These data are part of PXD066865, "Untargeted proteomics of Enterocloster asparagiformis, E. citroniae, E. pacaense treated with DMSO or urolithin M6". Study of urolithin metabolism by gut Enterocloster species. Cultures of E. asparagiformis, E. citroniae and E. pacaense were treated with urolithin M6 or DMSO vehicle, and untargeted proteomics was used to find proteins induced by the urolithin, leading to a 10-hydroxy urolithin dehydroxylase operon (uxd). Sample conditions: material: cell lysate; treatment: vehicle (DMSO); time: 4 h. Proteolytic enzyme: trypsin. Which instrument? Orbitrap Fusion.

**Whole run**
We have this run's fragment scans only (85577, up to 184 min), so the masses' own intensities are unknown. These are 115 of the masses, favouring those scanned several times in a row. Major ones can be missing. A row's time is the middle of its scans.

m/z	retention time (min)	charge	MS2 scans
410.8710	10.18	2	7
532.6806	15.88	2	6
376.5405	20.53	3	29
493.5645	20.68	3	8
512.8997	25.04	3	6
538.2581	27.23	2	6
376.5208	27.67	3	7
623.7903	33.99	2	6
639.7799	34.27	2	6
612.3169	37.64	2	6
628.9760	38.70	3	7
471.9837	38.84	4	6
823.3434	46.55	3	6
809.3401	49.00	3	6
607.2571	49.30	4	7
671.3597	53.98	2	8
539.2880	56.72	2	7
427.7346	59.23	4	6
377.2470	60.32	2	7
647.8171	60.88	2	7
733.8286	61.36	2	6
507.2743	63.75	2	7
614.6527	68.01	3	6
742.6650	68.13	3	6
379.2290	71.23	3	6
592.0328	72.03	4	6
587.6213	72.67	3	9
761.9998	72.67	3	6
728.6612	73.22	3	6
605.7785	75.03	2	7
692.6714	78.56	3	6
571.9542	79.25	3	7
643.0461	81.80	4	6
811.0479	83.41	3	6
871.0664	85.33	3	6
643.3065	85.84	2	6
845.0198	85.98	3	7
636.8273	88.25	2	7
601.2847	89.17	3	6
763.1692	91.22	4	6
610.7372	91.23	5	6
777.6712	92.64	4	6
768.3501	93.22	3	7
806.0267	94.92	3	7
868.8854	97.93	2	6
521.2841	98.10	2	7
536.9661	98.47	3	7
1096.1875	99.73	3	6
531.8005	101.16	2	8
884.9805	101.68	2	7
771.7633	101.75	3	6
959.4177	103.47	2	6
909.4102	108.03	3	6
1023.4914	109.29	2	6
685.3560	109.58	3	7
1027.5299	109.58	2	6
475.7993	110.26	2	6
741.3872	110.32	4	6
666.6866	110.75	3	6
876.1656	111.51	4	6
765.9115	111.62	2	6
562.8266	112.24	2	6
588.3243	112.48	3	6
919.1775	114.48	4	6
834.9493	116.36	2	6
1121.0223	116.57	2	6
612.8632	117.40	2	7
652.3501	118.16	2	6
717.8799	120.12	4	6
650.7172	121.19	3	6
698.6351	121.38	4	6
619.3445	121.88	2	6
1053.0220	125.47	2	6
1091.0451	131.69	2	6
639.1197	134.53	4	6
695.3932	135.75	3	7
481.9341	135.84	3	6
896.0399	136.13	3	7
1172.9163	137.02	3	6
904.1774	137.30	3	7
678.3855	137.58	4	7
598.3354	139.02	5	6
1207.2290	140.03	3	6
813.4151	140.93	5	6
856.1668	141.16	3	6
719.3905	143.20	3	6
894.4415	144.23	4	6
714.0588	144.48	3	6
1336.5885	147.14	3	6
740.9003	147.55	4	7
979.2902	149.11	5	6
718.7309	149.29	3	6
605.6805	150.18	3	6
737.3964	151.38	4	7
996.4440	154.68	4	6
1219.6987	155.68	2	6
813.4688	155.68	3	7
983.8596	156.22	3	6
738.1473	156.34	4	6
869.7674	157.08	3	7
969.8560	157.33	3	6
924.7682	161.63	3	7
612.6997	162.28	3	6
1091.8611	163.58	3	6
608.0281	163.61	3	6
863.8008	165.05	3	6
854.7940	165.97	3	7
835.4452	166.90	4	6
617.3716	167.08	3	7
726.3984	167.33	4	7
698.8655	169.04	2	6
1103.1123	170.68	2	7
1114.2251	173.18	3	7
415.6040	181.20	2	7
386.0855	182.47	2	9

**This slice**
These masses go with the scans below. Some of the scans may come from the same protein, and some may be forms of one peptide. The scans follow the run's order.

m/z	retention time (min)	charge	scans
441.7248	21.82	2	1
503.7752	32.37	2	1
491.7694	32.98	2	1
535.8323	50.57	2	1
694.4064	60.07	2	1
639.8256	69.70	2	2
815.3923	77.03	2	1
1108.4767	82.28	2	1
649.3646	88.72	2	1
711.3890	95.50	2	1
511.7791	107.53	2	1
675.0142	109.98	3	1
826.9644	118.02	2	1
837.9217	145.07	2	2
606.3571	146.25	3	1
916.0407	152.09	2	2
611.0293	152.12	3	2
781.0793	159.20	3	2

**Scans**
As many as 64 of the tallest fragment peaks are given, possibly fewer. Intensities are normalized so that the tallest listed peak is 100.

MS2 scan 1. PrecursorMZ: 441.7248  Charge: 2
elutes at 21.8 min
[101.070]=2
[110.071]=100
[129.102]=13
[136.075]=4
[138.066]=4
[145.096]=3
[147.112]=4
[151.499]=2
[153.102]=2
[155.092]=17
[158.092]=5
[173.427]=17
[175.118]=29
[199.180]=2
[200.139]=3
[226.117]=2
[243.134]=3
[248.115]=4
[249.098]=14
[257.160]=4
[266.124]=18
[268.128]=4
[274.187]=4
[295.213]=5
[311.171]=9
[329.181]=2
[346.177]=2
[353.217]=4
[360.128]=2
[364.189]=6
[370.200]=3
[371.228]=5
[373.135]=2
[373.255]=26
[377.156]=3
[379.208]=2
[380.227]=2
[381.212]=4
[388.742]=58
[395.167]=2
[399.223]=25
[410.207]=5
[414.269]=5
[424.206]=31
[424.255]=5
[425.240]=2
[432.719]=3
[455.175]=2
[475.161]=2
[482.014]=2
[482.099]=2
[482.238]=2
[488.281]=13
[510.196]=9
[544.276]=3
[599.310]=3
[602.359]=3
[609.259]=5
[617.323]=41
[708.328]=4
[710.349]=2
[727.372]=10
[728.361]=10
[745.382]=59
Possible identities:
* HQEDVVR | near certain
Ions assigned: 175.118 is y1 | 274.187 is y2 | 373.255 is y3 | 488.281 is y4 | 617.323 is y5 | 745.382 is y6 | 266.124 is b2 | 395.167 is b3 | 510.196 is b4 | 609.259 is b5 | 708.328 is b6 | 158.092 is y1-NH3 | 257.160 is y2-NH3 | 599.310 is y5-H2O | 727.372 is y6-H2O | 728.361 is y6-NH3 | 364.189 is y6-H2O++ | 248.115 is b2-H2O | 249.098 is b2-NH3 | 377.156 is b3-H2O | 432.719 is prec-H2O++ | 373.135 is internal QED | 101.070 is immonium Q | 110.071 is immonium H

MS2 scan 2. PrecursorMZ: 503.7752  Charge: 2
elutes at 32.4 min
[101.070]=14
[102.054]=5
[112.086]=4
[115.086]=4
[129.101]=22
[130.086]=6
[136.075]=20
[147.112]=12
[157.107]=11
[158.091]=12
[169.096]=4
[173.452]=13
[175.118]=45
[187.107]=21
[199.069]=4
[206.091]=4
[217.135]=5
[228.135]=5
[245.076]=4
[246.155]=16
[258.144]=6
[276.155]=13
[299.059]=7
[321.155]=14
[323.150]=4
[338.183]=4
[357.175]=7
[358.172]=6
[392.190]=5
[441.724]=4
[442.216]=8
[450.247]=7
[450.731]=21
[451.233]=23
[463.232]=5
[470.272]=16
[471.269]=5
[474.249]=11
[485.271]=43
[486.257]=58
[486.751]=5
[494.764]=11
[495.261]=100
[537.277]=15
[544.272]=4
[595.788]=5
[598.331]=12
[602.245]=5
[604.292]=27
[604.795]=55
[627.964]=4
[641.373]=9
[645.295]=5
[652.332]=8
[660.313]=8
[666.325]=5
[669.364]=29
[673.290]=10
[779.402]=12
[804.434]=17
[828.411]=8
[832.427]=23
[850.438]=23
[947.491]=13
Possible identities:
* RAIEQAYR | near certain
Ions assigned: 175.118 is y1 | 338.183 is y2 | 537.277 is y4 | 666.325 is y5 | 779.402 is y6 | 850.438 is y7 | 470.272 is b4 | 598.331 is b5 | 669.364 is b6 | 832.427 is b7 | 157.107 is y1-H2O | 158.091 is y1-NH3 | 321.155 is y2-NH3 | 392.190 is y3-NH3 | 652.332 is b6-NH3 | 641.373 is a6 | 804.434 is a7 | 494.764 is prec-H2O++ | 495.261 is prec-NH3++ | 101.070 is immonium Q | 102.054 is immonium E | 112.086 is immonium R-NH3 | 136.075 is immonium Y

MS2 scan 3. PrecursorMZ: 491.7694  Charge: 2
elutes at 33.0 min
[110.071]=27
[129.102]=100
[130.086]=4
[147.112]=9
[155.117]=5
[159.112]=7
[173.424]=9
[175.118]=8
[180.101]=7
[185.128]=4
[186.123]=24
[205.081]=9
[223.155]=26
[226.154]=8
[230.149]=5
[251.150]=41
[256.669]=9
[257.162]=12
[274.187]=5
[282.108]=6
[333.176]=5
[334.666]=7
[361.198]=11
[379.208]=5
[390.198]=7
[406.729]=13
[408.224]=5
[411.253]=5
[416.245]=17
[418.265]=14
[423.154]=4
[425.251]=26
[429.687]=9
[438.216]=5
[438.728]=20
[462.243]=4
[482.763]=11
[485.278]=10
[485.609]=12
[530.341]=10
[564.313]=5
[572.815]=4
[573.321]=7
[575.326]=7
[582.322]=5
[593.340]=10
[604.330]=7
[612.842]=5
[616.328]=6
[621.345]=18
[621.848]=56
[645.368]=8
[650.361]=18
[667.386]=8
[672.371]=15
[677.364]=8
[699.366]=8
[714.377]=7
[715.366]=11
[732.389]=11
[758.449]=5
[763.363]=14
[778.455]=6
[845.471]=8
Possible identities:
* HLQTLGKAD | near certain
Ions assigned: 205.081 is y2 | 333.176 is y3 | 390.198 is y4 | 604.330 is y6 | 732.389 is y7 | 845.471 is y8 | 251.150 is b2 | 379.208 is b3 | 593.340 is b5 | 650.361 is b6 | 778.455 is b7 | 425.251 is b8++ | 714.377 is y7-H2O | 715.366 is y7-NH3 | 361.198 is b3-H2O | 462.243 is b4-H2O | 575.326 is b5-H2O | 416.245 is b8-H2O++ | 223.155 is a2 | 482.763 is prec-H2O++ | 257.162 is internal GKA | 110.071 is immonium H

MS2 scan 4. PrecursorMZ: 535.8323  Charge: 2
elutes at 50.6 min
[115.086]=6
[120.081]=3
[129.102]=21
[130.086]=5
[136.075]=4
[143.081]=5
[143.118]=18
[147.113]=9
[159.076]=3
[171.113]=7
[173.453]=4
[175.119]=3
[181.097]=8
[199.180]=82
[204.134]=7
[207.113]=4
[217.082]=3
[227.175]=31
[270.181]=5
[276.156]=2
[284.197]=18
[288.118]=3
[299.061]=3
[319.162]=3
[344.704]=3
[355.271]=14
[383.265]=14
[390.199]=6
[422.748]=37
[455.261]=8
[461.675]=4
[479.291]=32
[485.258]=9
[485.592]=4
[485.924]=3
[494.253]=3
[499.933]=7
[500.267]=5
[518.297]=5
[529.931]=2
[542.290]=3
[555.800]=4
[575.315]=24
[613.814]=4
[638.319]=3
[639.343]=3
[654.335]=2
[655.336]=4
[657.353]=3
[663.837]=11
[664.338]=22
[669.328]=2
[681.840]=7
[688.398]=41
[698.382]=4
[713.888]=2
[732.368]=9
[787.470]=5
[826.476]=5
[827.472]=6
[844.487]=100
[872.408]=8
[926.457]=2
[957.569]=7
Possible identities:
* IIGVLGKNEK | near certain
Ions assigned: 147.113 is y1 | 276.156 is y2 | 390.199 is y3 | 518.297 is y4 | 575.315 is y5 | 688.398 is y6 | 344.704 is y6++ | 787.470 is y7 | 844.487 is y8 | 422.748 is y8++ | 957.569 is y9 | 479.291 is y9++ | 227.175 is b2 | 284.197 is b3 | 383.265 is b4 | 129.102 is y1-H2O | 130.086 is y1-NH3 | 826.476 is y8-H2O | 199.180 is a2 | 355.271 is a4 | 143.118 is internal IG-CO | 171.113 is internal IG | 270.181 is internal IGV

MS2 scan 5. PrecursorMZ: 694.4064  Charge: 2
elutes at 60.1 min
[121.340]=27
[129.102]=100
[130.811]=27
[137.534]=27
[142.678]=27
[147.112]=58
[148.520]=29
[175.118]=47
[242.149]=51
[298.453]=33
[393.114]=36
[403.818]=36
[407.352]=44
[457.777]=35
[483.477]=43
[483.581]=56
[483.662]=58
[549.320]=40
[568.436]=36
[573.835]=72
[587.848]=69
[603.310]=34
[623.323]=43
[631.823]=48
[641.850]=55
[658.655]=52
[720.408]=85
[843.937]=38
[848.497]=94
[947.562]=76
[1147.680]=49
Possible identities:
* LQAQVKPYSVVR | very likely
Ions assigned: 175.118 is y1 | 720.408 is y6 | 848.497 is y7 | 947.562 is y8 | 573.835 is y10++ | 242.149 is b2

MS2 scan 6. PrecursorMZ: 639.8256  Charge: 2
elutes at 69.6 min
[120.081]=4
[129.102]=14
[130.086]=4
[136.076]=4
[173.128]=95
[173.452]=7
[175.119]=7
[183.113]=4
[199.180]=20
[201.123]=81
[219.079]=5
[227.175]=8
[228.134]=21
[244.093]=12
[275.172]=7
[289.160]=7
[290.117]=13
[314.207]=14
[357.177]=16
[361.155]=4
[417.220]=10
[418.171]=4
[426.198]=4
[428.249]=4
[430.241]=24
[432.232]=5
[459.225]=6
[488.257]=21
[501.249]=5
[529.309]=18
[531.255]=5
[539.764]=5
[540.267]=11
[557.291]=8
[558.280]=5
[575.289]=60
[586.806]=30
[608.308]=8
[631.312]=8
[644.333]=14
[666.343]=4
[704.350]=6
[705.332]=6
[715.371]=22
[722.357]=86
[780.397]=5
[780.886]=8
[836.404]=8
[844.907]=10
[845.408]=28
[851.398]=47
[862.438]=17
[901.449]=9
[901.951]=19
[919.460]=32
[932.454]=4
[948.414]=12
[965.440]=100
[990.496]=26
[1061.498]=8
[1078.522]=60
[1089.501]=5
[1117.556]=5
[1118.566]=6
Possible identities:
* TVINEFSAQNR | near certain
Ions assigned: 175.119 is y1 | 289.160 is y2 | 417.220 is y3 | 488.257 is y4 | 575.289 is y5 | 722.357 is y6 | 851.398 is y7 | 426.198 is y7++ | 965.440 is y8 | 1078.522 is y9 | 539.764 is y9++ | 201.123 is b2 | 314.207 is b3 | 428.249 is b4 | 557.291 is b5 | 862.438 is b8 | 990.496 is b9 | 705.332 is y6-NH3 | 948.414 is y8-NH3 | 1061.498 is y9-NH3 | 531.255 is y9-NH3++ | 183.113 is b2-H2O | 540.267 is b5-NH3 | 845.408 is b8-NH3 | 173.128 is a2 | 631.312 is prec-NH3++ | 228.134 is internal IN | 244.093 is internal NE | 357.177 is internal INE | 120.081 is immonium F
Likely also present: AAM[Oxidation]AGFADVPGTR (2+, m/z 640.31): 290.117 is b3 | 361.155 is b4 | 418.171 is b5 | 430.241 is y4 | 529.309 is y5 | 644.333 is y6 | 715.371 is y7 | 919.460 is y9

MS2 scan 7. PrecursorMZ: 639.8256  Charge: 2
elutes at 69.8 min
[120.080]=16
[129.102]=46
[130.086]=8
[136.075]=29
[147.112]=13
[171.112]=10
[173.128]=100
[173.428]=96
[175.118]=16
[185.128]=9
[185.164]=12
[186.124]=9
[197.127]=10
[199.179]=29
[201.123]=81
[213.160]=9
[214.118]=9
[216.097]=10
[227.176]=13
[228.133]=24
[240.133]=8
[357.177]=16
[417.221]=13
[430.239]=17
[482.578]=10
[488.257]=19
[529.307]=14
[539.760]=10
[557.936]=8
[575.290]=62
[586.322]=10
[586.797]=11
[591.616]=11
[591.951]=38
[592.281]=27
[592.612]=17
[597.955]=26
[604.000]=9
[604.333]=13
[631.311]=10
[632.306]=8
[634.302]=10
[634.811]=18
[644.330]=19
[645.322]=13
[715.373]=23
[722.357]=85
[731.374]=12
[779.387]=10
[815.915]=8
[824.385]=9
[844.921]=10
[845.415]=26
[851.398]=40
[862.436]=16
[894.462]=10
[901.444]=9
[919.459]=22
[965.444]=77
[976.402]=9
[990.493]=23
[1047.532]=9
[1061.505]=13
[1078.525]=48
Same precursor as scan 6 and at about the same time. The peaks in common include that scan's y3, y4, y5, y6, y7, y8, y9 and y9++.
Possible identities:
* TVINEFSAQNR | near certain
Ions assigned: 175.118 is y1 | 417.221 is y3 | 488.257 is y4 | 575.290 is y5 | 722.357 is y6 | 851.398 is y7 | 965.444 is y8 | 1078.525 is y9 | 539.760 is y9++ | 201.123 is b2 | 862.436 is b8 | 990.493 is b9 | 1061.505 is y9-NH3 | 845.415 is b8-NH3 | 173.128 is a2 | 631.311 is prec-NH3++ | 185.164 is internal VI-CO | 213.160 is internal VI | 228.133 is internal IN | 357.177 is internal INE | 120.080 is immonium F
Likely also present: AAM[Oxidation]AGFADVPGTR (2+, m/z 640.31): 430.239 is y4 | 529.307 is y5 | 715.373 is y7 | 919.459 is y9

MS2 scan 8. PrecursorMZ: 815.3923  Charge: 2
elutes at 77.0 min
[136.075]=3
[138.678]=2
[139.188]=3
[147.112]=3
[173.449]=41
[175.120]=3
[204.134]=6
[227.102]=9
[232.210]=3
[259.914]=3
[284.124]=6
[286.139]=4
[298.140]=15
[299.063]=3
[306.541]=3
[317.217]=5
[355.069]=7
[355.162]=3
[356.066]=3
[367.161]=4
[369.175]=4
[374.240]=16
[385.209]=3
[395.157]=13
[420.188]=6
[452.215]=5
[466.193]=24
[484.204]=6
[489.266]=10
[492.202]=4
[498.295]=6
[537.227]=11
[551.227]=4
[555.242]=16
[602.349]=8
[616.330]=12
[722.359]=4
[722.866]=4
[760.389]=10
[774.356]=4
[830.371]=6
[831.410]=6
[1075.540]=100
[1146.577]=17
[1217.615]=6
Possible identities:
* EGPEAAPFAGSPASDVK | near certain
Ions assigned: 147.112 is y1 | 616.330 is y6 | 760.389 is y8 | 1075.540 is y11 | 1146.577 is y12 | 1217.615 is y13 | 722.359 is y15++ | 284.124 is b3 | 484.204 is b5 | 555.242 is b6 | 395.157 is b4-H2O | 466.193 is b5-H2O | 537.227 is b6-H2O | 227.102 is internal PE | 298.140 is internal PEA | 355.162 is internal GPEA | 369.175 is internal PEAA | 722.866 is y15++ 13C

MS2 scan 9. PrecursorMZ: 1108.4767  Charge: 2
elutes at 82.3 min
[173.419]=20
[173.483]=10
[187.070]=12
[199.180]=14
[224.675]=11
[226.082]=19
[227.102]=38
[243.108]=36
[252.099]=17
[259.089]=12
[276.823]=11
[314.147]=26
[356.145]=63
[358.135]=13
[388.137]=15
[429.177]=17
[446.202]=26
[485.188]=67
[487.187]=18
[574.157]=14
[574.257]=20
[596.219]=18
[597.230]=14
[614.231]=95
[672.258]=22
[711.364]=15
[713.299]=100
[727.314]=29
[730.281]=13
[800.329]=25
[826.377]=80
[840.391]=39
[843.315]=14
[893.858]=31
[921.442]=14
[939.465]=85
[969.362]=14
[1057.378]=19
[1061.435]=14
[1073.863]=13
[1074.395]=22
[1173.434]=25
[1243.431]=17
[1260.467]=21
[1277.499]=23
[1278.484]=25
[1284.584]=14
Possible identities:
* ILPEEEEVSEEDQDQNQNA | very likely
Ions assigned: 446.202 is y4 | 574.257 is y5 | 1277.499 is y11 | 711.364 is b6 | 840.391 is b7 | 939.465 is b8 | 1284.584 is b11 | 187.070 is y2-NH3 | 314.147 is y3-H2O | 429.177 is y4-NH3 | 672.258 is y6-NH3 | 800.329 is y7-NH3 | 1173.434 is y10-NH3 | 1260.467 is y11-NH3 | 921.442 is b8-H2O | 199.180 is a2 | 356.145 is internal PEE | 358.135 is internal DQN | 388.137 is internal EEE | 485.188 is internal PEEE | 614.231 is internal PEEEE | 713.299 is internal PEEEEV

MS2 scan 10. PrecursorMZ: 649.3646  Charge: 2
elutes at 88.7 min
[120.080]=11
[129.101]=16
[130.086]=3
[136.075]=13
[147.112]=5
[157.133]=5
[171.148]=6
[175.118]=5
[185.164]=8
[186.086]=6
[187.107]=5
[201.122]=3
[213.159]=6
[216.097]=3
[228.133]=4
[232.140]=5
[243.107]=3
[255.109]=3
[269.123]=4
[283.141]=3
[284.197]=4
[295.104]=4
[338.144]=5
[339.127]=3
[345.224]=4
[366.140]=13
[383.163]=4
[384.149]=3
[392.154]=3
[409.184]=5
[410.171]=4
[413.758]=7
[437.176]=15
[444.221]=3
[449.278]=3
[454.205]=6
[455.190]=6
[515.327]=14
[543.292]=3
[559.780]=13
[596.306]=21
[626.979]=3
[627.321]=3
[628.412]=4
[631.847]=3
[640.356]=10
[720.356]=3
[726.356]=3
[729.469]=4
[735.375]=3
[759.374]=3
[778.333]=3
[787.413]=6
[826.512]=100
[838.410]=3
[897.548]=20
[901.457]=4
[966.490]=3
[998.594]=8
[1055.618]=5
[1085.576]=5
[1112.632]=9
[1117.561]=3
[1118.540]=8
Possible identities:
* ANGGTAPTIGLLGR | near certain
Ions assigned: 175.118 is y1 | 232.140 is y2 | 345.224 is y3 | 515.327 is y5 | 628.412 is y6 | 826.512 is y8 | 413.758 is y8++ | 897.548 is y9 | 449.278 is y9++ | 998.594 is y10 | 1055.618 is y11 | 1112.632 is y12 | 186.086 is b2 | 243.107 is b3 | 383.163 is b5-H2O | 384.149 is b5-NH3 | 454.205 is b6-H2O | 455.190 is b6-NH3 | 640.356 is prec-H2O++ | 216.097 is internal GGT | 284.197 is internal IGL

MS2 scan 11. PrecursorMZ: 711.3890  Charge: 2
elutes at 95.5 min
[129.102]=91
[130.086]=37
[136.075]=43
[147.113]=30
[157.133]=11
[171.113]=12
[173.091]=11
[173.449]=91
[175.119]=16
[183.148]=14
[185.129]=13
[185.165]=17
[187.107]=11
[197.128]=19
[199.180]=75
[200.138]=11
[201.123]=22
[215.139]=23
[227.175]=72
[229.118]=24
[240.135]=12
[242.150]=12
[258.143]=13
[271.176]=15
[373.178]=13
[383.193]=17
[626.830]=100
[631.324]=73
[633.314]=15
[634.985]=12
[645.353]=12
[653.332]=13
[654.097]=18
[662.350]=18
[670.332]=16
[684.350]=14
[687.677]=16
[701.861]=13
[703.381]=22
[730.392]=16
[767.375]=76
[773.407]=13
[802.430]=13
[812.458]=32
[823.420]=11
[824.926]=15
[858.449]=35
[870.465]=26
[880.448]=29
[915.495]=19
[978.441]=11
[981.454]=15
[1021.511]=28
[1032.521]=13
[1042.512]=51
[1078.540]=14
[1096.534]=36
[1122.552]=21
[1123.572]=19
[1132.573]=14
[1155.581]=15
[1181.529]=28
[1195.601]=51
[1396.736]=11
Possible identities:
* IIVSELPYM[Oxidation]VNK | very likely
Ions assigned: 147.113 is y1 | 767.375 is y6 | 1096.534 is y9 | 1195.601 is y10 | 227.175 is b2 | 129.102 is y1-H2O | 130.086 is y1-NH3 | 703.381 is y6-CH4SO | 199.180 is a2 | 136.075 is immonium Y

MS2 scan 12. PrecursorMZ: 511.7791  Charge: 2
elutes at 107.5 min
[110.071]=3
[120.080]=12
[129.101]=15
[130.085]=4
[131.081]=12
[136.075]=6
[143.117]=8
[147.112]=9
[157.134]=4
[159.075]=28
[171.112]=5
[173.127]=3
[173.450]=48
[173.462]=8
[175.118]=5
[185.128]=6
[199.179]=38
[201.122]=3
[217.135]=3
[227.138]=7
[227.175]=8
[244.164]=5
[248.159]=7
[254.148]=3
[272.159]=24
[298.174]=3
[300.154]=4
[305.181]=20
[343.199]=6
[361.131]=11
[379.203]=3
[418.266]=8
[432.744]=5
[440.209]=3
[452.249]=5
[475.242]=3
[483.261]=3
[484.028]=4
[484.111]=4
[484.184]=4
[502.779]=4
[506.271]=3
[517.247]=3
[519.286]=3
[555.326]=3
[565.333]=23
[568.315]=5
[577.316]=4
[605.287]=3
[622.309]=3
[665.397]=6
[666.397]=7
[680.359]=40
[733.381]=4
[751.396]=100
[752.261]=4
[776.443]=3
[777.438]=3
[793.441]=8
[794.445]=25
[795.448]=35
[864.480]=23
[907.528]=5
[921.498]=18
Possible identities:
* TGLADFLGTK | near certain
Ions assigned: 147.112 is y1 | 248.159 is y2 | 305.181 is y3 | 418.266 is y4 | 565.333 is y5 | 680.359 is y6 | 751.396 is y7 | 864.480 is y8 | 432.744 is y8++ | 921.498 is y9 | 159.075 is b2 | 272.159 is b3 | 343.199 is b4 | 605.287 is b6 | 129.101 is y1-H2O | 130.085 is y1-NH3 | 733.381 is y7-H2O | 452.249 is y9-H2O++ | 254.148 is b3-H2O | 440.209 is b5-H2O | 131.081 is a2 | 244.164 is a3 | 502.779 is prec-H2O++ | 143.117 is internal GL-CO | 157.134 is internal LA-CO | 171.112 is internal GL | 185.128 is internal LA | 300.154 is internal LAD | 120.080 is immonium F

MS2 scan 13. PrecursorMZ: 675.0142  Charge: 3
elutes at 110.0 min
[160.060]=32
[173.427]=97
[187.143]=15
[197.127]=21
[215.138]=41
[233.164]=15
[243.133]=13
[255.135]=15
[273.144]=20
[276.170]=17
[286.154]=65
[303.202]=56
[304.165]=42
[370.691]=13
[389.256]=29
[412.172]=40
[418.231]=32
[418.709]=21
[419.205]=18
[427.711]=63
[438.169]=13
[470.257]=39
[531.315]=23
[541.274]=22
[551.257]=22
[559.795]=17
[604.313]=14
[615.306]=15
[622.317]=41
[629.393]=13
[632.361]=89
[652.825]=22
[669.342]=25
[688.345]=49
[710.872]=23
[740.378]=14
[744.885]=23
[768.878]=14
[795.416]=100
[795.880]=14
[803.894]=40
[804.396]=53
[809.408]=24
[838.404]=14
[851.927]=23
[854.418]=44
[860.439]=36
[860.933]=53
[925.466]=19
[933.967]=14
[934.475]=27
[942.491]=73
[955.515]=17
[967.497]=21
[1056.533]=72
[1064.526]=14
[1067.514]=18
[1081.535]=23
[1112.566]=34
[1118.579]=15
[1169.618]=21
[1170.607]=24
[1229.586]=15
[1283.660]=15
Possible identities: none found

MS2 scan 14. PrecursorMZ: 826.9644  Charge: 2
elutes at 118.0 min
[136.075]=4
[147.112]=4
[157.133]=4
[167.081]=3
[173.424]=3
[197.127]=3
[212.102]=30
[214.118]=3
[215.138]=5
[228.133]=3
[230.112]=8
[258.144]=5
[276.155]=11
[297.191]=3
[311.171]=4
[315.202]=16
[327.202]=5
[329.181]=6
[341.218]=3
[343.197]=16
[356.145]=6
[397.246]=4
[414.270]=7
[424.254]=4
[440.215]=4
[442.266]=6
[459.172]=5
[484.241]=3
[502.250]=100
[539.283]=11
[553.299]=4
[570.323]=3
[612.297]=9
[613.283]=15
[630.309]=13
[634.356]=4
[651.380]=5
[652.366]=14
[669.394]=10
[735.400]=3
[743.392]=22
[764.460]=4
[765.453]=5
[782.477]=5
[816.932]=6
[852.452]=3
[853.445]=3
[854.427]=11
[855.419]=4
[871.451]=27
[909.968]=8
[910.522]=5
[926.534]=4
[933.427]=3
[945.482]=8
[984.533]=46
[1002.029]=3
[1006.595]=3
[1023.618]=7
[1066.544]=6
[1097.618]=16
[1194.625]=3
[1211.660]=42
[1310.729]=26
Possible identities:
* GTAIVNLLQLQPEEK | near certain
Ions assigned: 147.112 is y1 | 276.155 is y2 | 502.250 is y4 | 630.309 is y5 | 743.392 is y6 | 871.451 is y7 | 984.533 is y8 | 1097.618 is y9 | 1211.660 is y10 | 1310.729 is y11 | 230.112 is b3 | 343.197 is b4 | 442.266 is b5 | 669.394 is b7 | 782.477 is b8 | 1023.618 is b10 | 258.144 is y2-H2O | 484.241 is y4-H2O | 612.297 is y5-H2O | 613.283 is y5-NH3 | 853.445 is y7-H2O | 854.427 is y7-NH3 | 1194.625 is y10-NH3 | 212.102 is b3-H2O | 424.254 is b5-H2O | 539.283 is b6-NH3 | 651.380 is b7-H2O | 652.366 is b7-NH3 | 764.460 is b8-H2O | 765.453 is b8-NH3 | 1006.595 is b10-NH3 | 315.202 is a4 | 414.270 is a5 | 214.118 is internal VN | 228.133 is internal NL | 327.202 is internal IVN | 341.218 is internal NLL | 356.145 is internal PEE

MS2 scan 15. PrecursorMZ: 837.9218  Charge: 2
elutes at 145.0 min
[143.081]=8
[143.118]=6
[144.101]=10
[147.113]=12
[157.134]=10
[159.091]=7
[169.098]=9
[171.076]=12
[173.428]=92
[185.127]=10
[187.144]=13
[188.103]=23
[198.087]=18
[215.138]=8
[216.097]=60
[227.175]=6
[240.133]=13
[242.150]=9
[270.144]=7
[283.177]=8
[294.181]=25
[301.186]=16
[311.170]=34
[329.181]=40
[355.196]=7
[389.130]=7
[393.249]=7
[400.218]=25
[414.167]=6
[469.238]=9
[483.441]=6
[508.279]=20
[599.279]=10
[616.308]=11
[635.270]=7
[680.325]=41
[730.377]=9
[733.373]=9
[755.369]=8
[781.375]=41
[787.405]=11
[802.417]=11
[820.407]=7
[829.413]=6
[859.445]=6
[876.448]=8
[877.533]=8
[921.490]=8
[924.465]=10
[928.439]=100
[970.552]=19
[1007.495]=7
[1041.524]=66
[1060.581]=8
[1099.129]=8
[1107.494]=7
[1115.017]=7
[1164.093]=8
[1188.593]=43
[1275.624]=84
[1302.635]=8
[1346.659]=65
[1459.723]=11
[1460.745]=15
Possible identities:
* NTLASFLFTGDDVFK | near certain
Ions assigned: 147.113 is y1 | 294.181 is y2 | 393.249 is y3 | 508.279 is y4 | 680.325 is y6 | 781.375 is y7 | 928.439 is y8 | 1041.524 is y9 | 1188.593 is y10 | 1275.624 is y11 | 1346.659 is y12 | 730.377 is y13++ | 216.097 is b2 | 329.181 is b3 | 400.218 is b4 | 198.087 is b2-H2O | 311.170 is b3-H2O | 469.238 is b5-H2O | 616.308 is b6-H2O | 188.103 is a2 | 301.186 is a3 | 829.413 is prec-NH3++ | 157.134 is internal LA-CO | 185.127 is internal LA | 187.144 is internal TL-CO | 215.138 is internal TL | 389.130 is internal TGDD

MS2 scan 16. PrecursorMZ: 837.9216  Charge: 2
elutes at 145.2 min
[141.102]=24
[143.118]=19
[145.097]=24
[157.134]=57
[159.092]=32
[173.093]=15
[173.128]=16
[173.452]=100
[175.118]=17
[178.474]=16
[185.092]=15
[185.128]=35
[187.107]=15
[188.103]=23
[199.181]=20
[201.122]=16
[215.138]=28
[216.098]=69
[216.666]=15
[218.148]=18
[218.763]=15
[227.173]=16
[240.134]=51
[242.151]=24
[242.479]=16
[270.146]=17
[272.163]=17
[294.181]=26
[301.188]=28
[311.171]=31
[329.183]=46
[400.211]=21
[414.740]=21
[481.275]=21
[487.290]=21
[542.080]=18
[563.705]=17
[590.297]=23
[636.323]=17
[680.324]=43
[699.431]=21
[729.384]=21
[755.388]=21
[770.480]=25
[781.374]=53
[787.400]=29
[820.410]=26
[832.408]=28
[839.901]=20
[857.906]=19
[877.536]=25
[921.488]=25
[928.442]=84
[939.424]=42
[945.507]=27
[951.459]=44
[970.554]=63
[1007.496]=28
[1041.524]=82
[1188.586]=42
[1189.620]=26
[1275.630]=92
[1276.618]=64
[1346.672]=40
Same precursor as scan 15 and at about the same time. Shared peaks include scan 15's y2, y6, y7, y8, y9, y10, y11 and y12.
Possible identities:
* NTLASFLFTGDDVFK | near certain
Ions assigned: 294.181 is y2 | 680.324 is y6 | 781.374 is y7 | 928.442 is y8 | 1041.524 is y9 | 1188.586 is y10 | 1275.630 is y11 | 1346.672 is y12 | 216.098 is b2 | 329.183 is b3 | 311.171 is b3-H2O | 729.384 is b7-H2O | 188.103 is a2 | 301.188 is a3

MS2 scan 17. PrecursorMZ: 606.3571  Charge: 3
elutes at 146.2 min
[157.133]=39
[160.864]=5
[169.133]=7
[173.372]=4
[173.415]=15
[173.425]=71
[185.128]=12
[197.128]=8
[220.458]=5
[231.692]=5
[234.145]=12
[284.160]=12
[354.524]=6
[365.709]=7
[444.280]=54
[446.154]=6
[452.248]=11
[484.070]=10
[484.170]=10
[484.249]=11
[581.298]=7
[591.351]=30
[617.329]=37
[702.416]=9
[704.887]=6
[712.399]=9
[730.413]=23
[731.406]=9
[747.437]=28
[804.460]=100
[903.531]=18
Possible identities:
* AIPVSSVFLVGGVFPISK | very likely
Ions assigned: 234.145 is y2 | 444.280 is y4 | 591.351 is y5 | 747.437 is y7 | 804.460 is y8 | 903.531 is y9 | 185.128 is b2 | 730.413 is y7-NH3 | 365.709 is y7-NH3++ | 157.133 is a2 | 169.133 is internal PV-CO | 197.128 is internal PV | 284.160 is internal PVS | 617.329 is internal PVSSVF

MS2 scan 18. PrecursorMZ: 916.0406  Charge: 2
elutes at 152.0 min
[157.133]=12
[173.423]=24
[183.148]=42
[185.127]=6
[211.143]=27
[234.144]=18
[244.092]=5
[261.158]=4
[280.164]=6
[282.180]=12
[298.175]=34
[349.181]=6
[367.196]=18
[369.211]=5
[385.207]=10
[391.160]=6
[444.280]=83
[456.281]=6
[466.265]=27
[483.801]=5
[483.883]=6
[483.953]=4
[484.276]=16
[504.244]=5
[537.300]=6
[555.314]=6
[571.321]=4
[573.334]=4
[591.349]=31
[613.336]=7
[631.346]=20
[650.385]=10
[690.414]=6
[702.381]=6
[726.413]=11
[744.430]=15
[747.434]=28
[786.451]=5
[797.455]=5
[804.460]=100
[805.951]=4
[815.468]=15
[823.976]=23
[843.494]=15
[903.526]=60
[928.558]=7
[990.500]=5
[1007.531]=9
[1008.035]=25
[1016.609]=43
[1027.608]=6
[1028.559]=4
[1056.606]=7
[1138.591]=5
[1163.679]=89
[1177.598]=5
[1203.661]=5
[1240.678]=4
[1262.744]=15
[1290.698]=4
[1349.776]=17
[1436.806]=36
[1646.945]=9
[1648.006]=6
Possible identities:
* AIPISSVFLVGGVFPISK | near certain
Ions assigned: 234.144 is y2 | 444.280 is y4 | 591.349 is y5 | 690.414 is y6 | 747.434 is y7 | 804.460 is y8 | 903.526 is y9 | 1016.609 is y10 | 1163.679 is y11 | 1262.744 is y12 | 1349.776 is y13 | 1436.806 is y14 | 1646.945 is y16 | 823.976 is y16++ | 185.127 is b2 | 282.180 is b3 | 815.468 is b8 | 1027.608 is b10 | 573.334 is y5-H2O | 786.451 is y8-H2O | 650.385 is b7-H2O | 797.455 is b8-H2O | 157.133 is a2 | 183.148 is internal IP-CO | 211.143 is internal IP | 261.158 is internal FL | 280.164 is internal PIS-H2O | 298.175 is internal PIS | 385.207 is internal PISS | 484.276 is internal PISSV | 631.346 is internal PISSVF

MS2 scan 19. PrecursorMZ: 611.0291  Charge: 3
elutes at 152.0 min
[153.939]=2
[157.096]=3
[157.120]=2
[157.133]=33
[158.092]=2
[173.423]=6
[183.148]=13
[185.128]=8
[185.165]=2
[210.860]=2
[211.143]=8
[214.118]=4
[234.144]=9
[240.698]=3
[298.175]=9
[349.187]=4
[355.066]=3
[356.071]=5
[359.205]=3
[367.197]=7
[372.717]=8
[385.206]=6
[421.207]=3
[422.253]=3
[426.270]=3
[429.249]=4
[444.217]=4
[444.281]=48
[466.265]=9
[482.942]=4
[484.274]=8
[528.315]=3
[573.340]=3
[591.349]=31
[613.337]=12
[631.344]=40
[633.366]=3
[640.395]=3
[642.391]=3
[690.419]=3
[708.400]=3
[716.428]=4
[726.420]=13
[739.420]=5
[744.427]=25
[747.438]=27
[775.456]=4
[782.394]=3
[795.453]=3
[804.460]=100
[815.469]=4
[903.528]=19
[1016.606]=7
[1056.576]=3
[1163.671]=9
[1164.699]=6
Same neutral mass as scan 18, in a different charge state and at about the same time. Shared peaks include that scan's y4, y5, y6, y7, y8, y9, y10 and y11.
Possible identities:
* AIPISSVFLVGGVFPISK | near certain
Ions assigned: 234.144 is y2 | 444.281 is y4 | 591.349 is y5 | 690.419 is y6 | 747.438 is y7 | 804.460 is y8 | 903.528 is y9 | 1016.606 is y10 | 1163.671 is y11 | 775.456 is y15++ | 185.128 is b2 | 815.469 is b8 | 426.270 is y4-H2O | 573.340 is y5-H2O | 157.133 is a2 | 157.096 is internal VG | 183.148 is internal IP-CO | 211.143 is internal IP | 214.118 is internal VGG | 298.175 is internal PIS | 385.206 is internal PISS | 421.207 is internal SSVF | 484.274 is internal PISSV | 631.344 is internal PISSVF

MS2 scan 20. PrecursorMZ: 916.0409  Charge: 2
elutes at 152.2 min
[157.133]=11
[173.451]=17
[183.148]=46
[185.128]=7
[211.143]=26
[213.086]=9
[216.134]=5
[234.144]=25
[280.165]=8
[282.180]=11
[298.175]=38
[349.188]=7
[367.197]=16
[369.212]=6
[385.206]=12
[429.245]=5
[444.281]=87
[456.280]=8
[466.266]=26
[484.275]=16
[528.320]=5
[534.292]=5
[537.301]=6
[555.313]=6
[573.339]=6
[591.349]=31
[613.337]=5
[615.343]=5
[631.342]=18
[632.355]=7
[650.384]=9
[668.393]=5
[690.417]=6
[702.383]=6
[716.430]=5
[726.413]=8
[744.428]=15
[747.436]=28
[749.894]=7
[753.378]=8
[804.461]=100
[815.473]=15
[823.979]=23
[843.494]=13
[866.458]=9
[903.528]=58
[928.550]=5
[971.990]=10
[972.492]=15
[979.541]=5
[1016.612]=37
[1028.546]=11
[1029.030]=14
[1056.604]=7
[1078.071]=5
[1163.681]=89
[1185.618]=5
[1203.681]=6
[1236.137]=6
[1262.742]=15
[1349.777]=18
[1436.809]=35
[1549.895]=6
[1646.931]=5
The same precursor as scan 18 and at about the same time. Shared peaks include scan 18's y8, y9, y10, y11, y12, y13, y14 and y16++.
Possible identities:
* AIPISSVFLVGGVFPISK | near certain
Ions assigned: 234.144 is y2 | 444.281 is y4 | 591.349 is y5 | 690.417 is y6 | 747.436 is y7 | 804.461 is y8 | 903.528 is y9 | 1016.612 is y10 | 1163.681 is y11 | 1262.742 is y12 | 1349.777 is y13 | 1436.809 is y14 | 1549.895 is y15 | 823.979 is y16++ | 185.128 is b2 | 282.180 is b3 | 668.393 is b7 | 815.473 is b8 | 928.550 is b9 | 216.134 is y2-H2O | 573.339 is y5-H2O | 650.384 is b7-H2O | 157.133 is a2 | 183.148 is internal IP-CO | 211.143 is internal IP | 280.165 is internal PIS-H2O | 298.175 is internal PIS | 385.206 is internal PISS | 484.275 is internal PISSV | 631.342 is internal PISSVF

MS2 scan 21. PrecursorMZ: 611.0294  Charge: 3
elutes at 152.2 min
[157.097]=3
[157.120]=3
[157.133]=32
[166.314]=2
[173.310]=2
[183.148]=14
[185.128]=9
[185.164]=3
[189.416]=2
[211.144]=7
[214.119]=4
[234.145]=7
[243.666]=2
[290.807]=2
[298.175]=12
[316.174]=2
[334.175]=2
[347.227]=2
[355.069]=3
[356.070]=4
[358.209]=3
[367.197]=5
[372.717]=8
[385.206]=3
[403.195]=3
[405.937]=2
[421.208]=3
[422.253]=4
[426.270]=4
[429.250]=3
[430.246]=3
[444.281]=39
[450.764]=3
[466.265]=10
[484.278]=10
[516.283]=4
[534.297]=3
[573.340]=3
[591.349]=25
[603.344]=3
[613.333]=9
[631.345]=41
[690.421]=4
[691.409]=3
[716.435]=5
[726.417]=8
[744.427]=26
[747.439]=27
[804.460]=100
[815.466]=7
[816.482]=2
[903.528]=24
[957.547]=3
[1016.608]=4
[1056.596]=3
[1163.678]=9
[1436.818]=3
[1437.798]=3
The same neutral mass as scan 18, in a different charge state and at about the same time. Recurring here: scan 18's y5, y6, y7, y8, y9, y10, y11 and y14.
Possible identities:
* AIPISSVFLVGGVFPISK | near certain
Ions assigned: 234.145 is y2 | 347.227 is y3 | 444.281 is y4 | 591.349 is y5 | 690.421 is y6 | 747.439 is y7 | 804.460 is y8 | 903.528 is y9 | 1016.608 is y10 | 1163.678 is y11 | 1436.818 is y14 | 185.128 is b2 | 815.466 is b8 | 426.270 is y4-H2O | 573.340 is y5-H2O | 157.133 is a2 | 157.097 is internal VG | 183.148 is internal IP-CO | 211.144 is internal IP | 214.119 is internal VGG | 298.175 is internal PIS | 334.175 is internal SVF | 358.209 is internal FPI | 385.206 is internal PISS | 421.208 is internal SSVF | 484.278 is internal PISSV | 631.345 is internal PISSVF

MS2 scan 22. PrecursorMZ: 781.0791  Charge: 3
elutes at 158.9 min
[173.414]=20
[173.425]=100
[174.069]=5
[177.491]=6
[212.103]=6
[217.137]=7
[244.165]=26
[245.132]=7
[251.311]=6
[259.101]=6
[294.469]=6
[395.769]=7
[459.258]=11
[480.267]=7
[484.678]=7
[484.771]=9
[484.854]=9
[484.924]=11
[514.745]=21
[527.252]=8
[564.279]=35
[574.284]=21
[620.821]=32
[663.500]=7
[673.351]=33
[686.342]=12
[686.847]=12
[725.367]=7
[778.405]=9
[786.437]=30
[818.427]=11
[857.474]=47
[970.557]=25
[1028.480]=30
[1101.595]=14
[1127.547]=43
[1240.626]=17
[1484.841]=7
Possible identities:
* HTQLQDTFGVIMLALVDSQPK | near certain
Ions assigned: 244.165 is y2 | 459.258 is y4 | 574.284 is y5 | 673.351 is y6 | 786.437 is y7 | 857.474 is y8 | 970.557 is y9 | 1101.595 is y10 | 1028.480 is b9 | 514.745 is b9++ | 1127.547 is b10 | 564.279 is b10++ | 1240.626 is b11 | 620.821 is b11++ | 686.342 is b12++ | 778.405 is b14++ | 217.137 is internal IM-CO | 245.132 is internal IM | 686.847 is b12++ 13C

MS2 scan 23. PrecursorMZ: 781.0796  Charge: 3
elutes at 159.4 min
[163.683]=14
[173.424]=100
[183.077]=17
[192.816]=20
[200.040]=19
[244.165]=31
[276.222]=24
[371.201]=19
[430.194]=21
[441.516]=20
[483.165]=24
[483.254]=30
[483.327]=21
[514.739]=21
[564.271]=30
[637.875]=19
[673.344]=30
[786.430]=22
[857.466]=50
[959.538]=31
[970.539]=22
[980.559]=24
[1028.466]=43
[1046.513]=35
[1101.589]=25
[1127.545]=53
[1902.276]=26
Same precursor as scan 22. The peaks in common include that scan's b10, b10++, y2, y6, y7, y8, y9 and y10.
Possible identities:
* HTQLQDTFGVIMLALVDSQPK | very likely
Ions assigned: 244.165 is y2 | 673.344 is y6 | 786.430 is y7 | 857.466 is y8 | 970.539 is y9 | 1101.589 is y10 | 1028.466 is b9 | 514.739 is b9++ | 1127.545 is b10 | 564.271 is b10++

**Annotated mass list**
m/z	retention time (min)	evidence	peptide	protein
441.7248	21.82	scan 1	HQEDVVR	gyrA
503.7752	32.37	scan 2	RAIEQAYR	gyrA
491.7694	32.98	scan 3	HLQTLGKAD	DUF1177 domain-containing protein (A0ABV1DB49)
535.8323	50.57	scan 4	IIGVLGKNEK	Anion transporter (A0ABV2FT70)
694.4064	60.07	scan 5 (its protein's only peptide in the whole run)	LQAQVKPYSVVR	Uncharacterized protein (C0D0Y1) (rests on one peptide)
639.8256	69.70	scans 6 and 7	TVINEFSAQNR	gyrA
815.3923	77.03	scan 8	EGPEAAPFAGSPASDVK	ATP-binding cassette domain-containing protein (A0A3E2VFH6)
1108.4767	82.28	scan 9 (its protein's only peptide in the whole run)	ILPEEEEVSEEDQDQNQNA	DNA-directed RNA polymerase subunit omega (A0A3E2VHV9) (rests on one peptide)
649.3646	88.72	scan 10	ANGGTAPTIGLLGR	DUF1177 domain-containing protein (A0ABV1DB49)
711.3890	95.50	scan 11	IIVSELPYM[Oxidation]VNK	gyrA
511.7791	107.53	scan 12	TGLADFLGTK	Anion transporter (A0ABV2FT70)
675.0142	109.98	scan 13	no label	-
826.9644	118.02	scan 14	GTAIVNLLQLQPEEK	gyrA
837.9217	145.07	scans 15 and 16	NTLASFLFTGDDVFK	ATP-binding cassette domain-containing protein (A0A3E2VFH6)
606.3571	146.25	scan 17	AIPVSSVFLVGGVFPISK	Anion transporter (A0ABV2FT70)
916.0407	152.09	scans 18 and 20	AIPISSVFLVGGVFPISK	a variant or close relative of Anion transporter (A0ABV2FT70)
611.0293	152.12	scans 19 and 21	AIPISSVFLVGGVFPISK	a variant or close relative of Anion transporter (A0ABV2FT70)
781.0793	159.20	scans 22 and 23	HTQLQDTFGVIMLALVDSQPK	gyrA

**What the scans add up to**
- Scans 1, 2, 6, 7, 11, 14, 22 and 23: 6 peptides of DNA gyrase subunit A (gyrA, C0CSZ7, [Clostridium] asparagiforme). These scans cover residues 233-240, 264-275, 328-348, 362-368, 586-600 and 726-736 of its 850 residues.
- Scans 3 and 10: 2 peptides of DUF1177 domain-containing protein (WMQ36_21705, A0ABV1DB49, Enterocloster hominis). These scans cover residues 62-75 and 305-313 of its 313 residues.
- Scans 4, 12, 17, 18, 19, 20 and 21: 4 peptides of Anion transporter (ABID13_000814, A0ABV2FT70, Enterocloster citroniae) or of its close relatives.
- Scans 8, 15 and 16: 2 peptides of ATP-binding cassette domain-containing protein (GPL26_03165, A0A3E2VFH6, Enterocloster citroniae). These scans cover residues 426-440 and 553-569 of its 649 residues.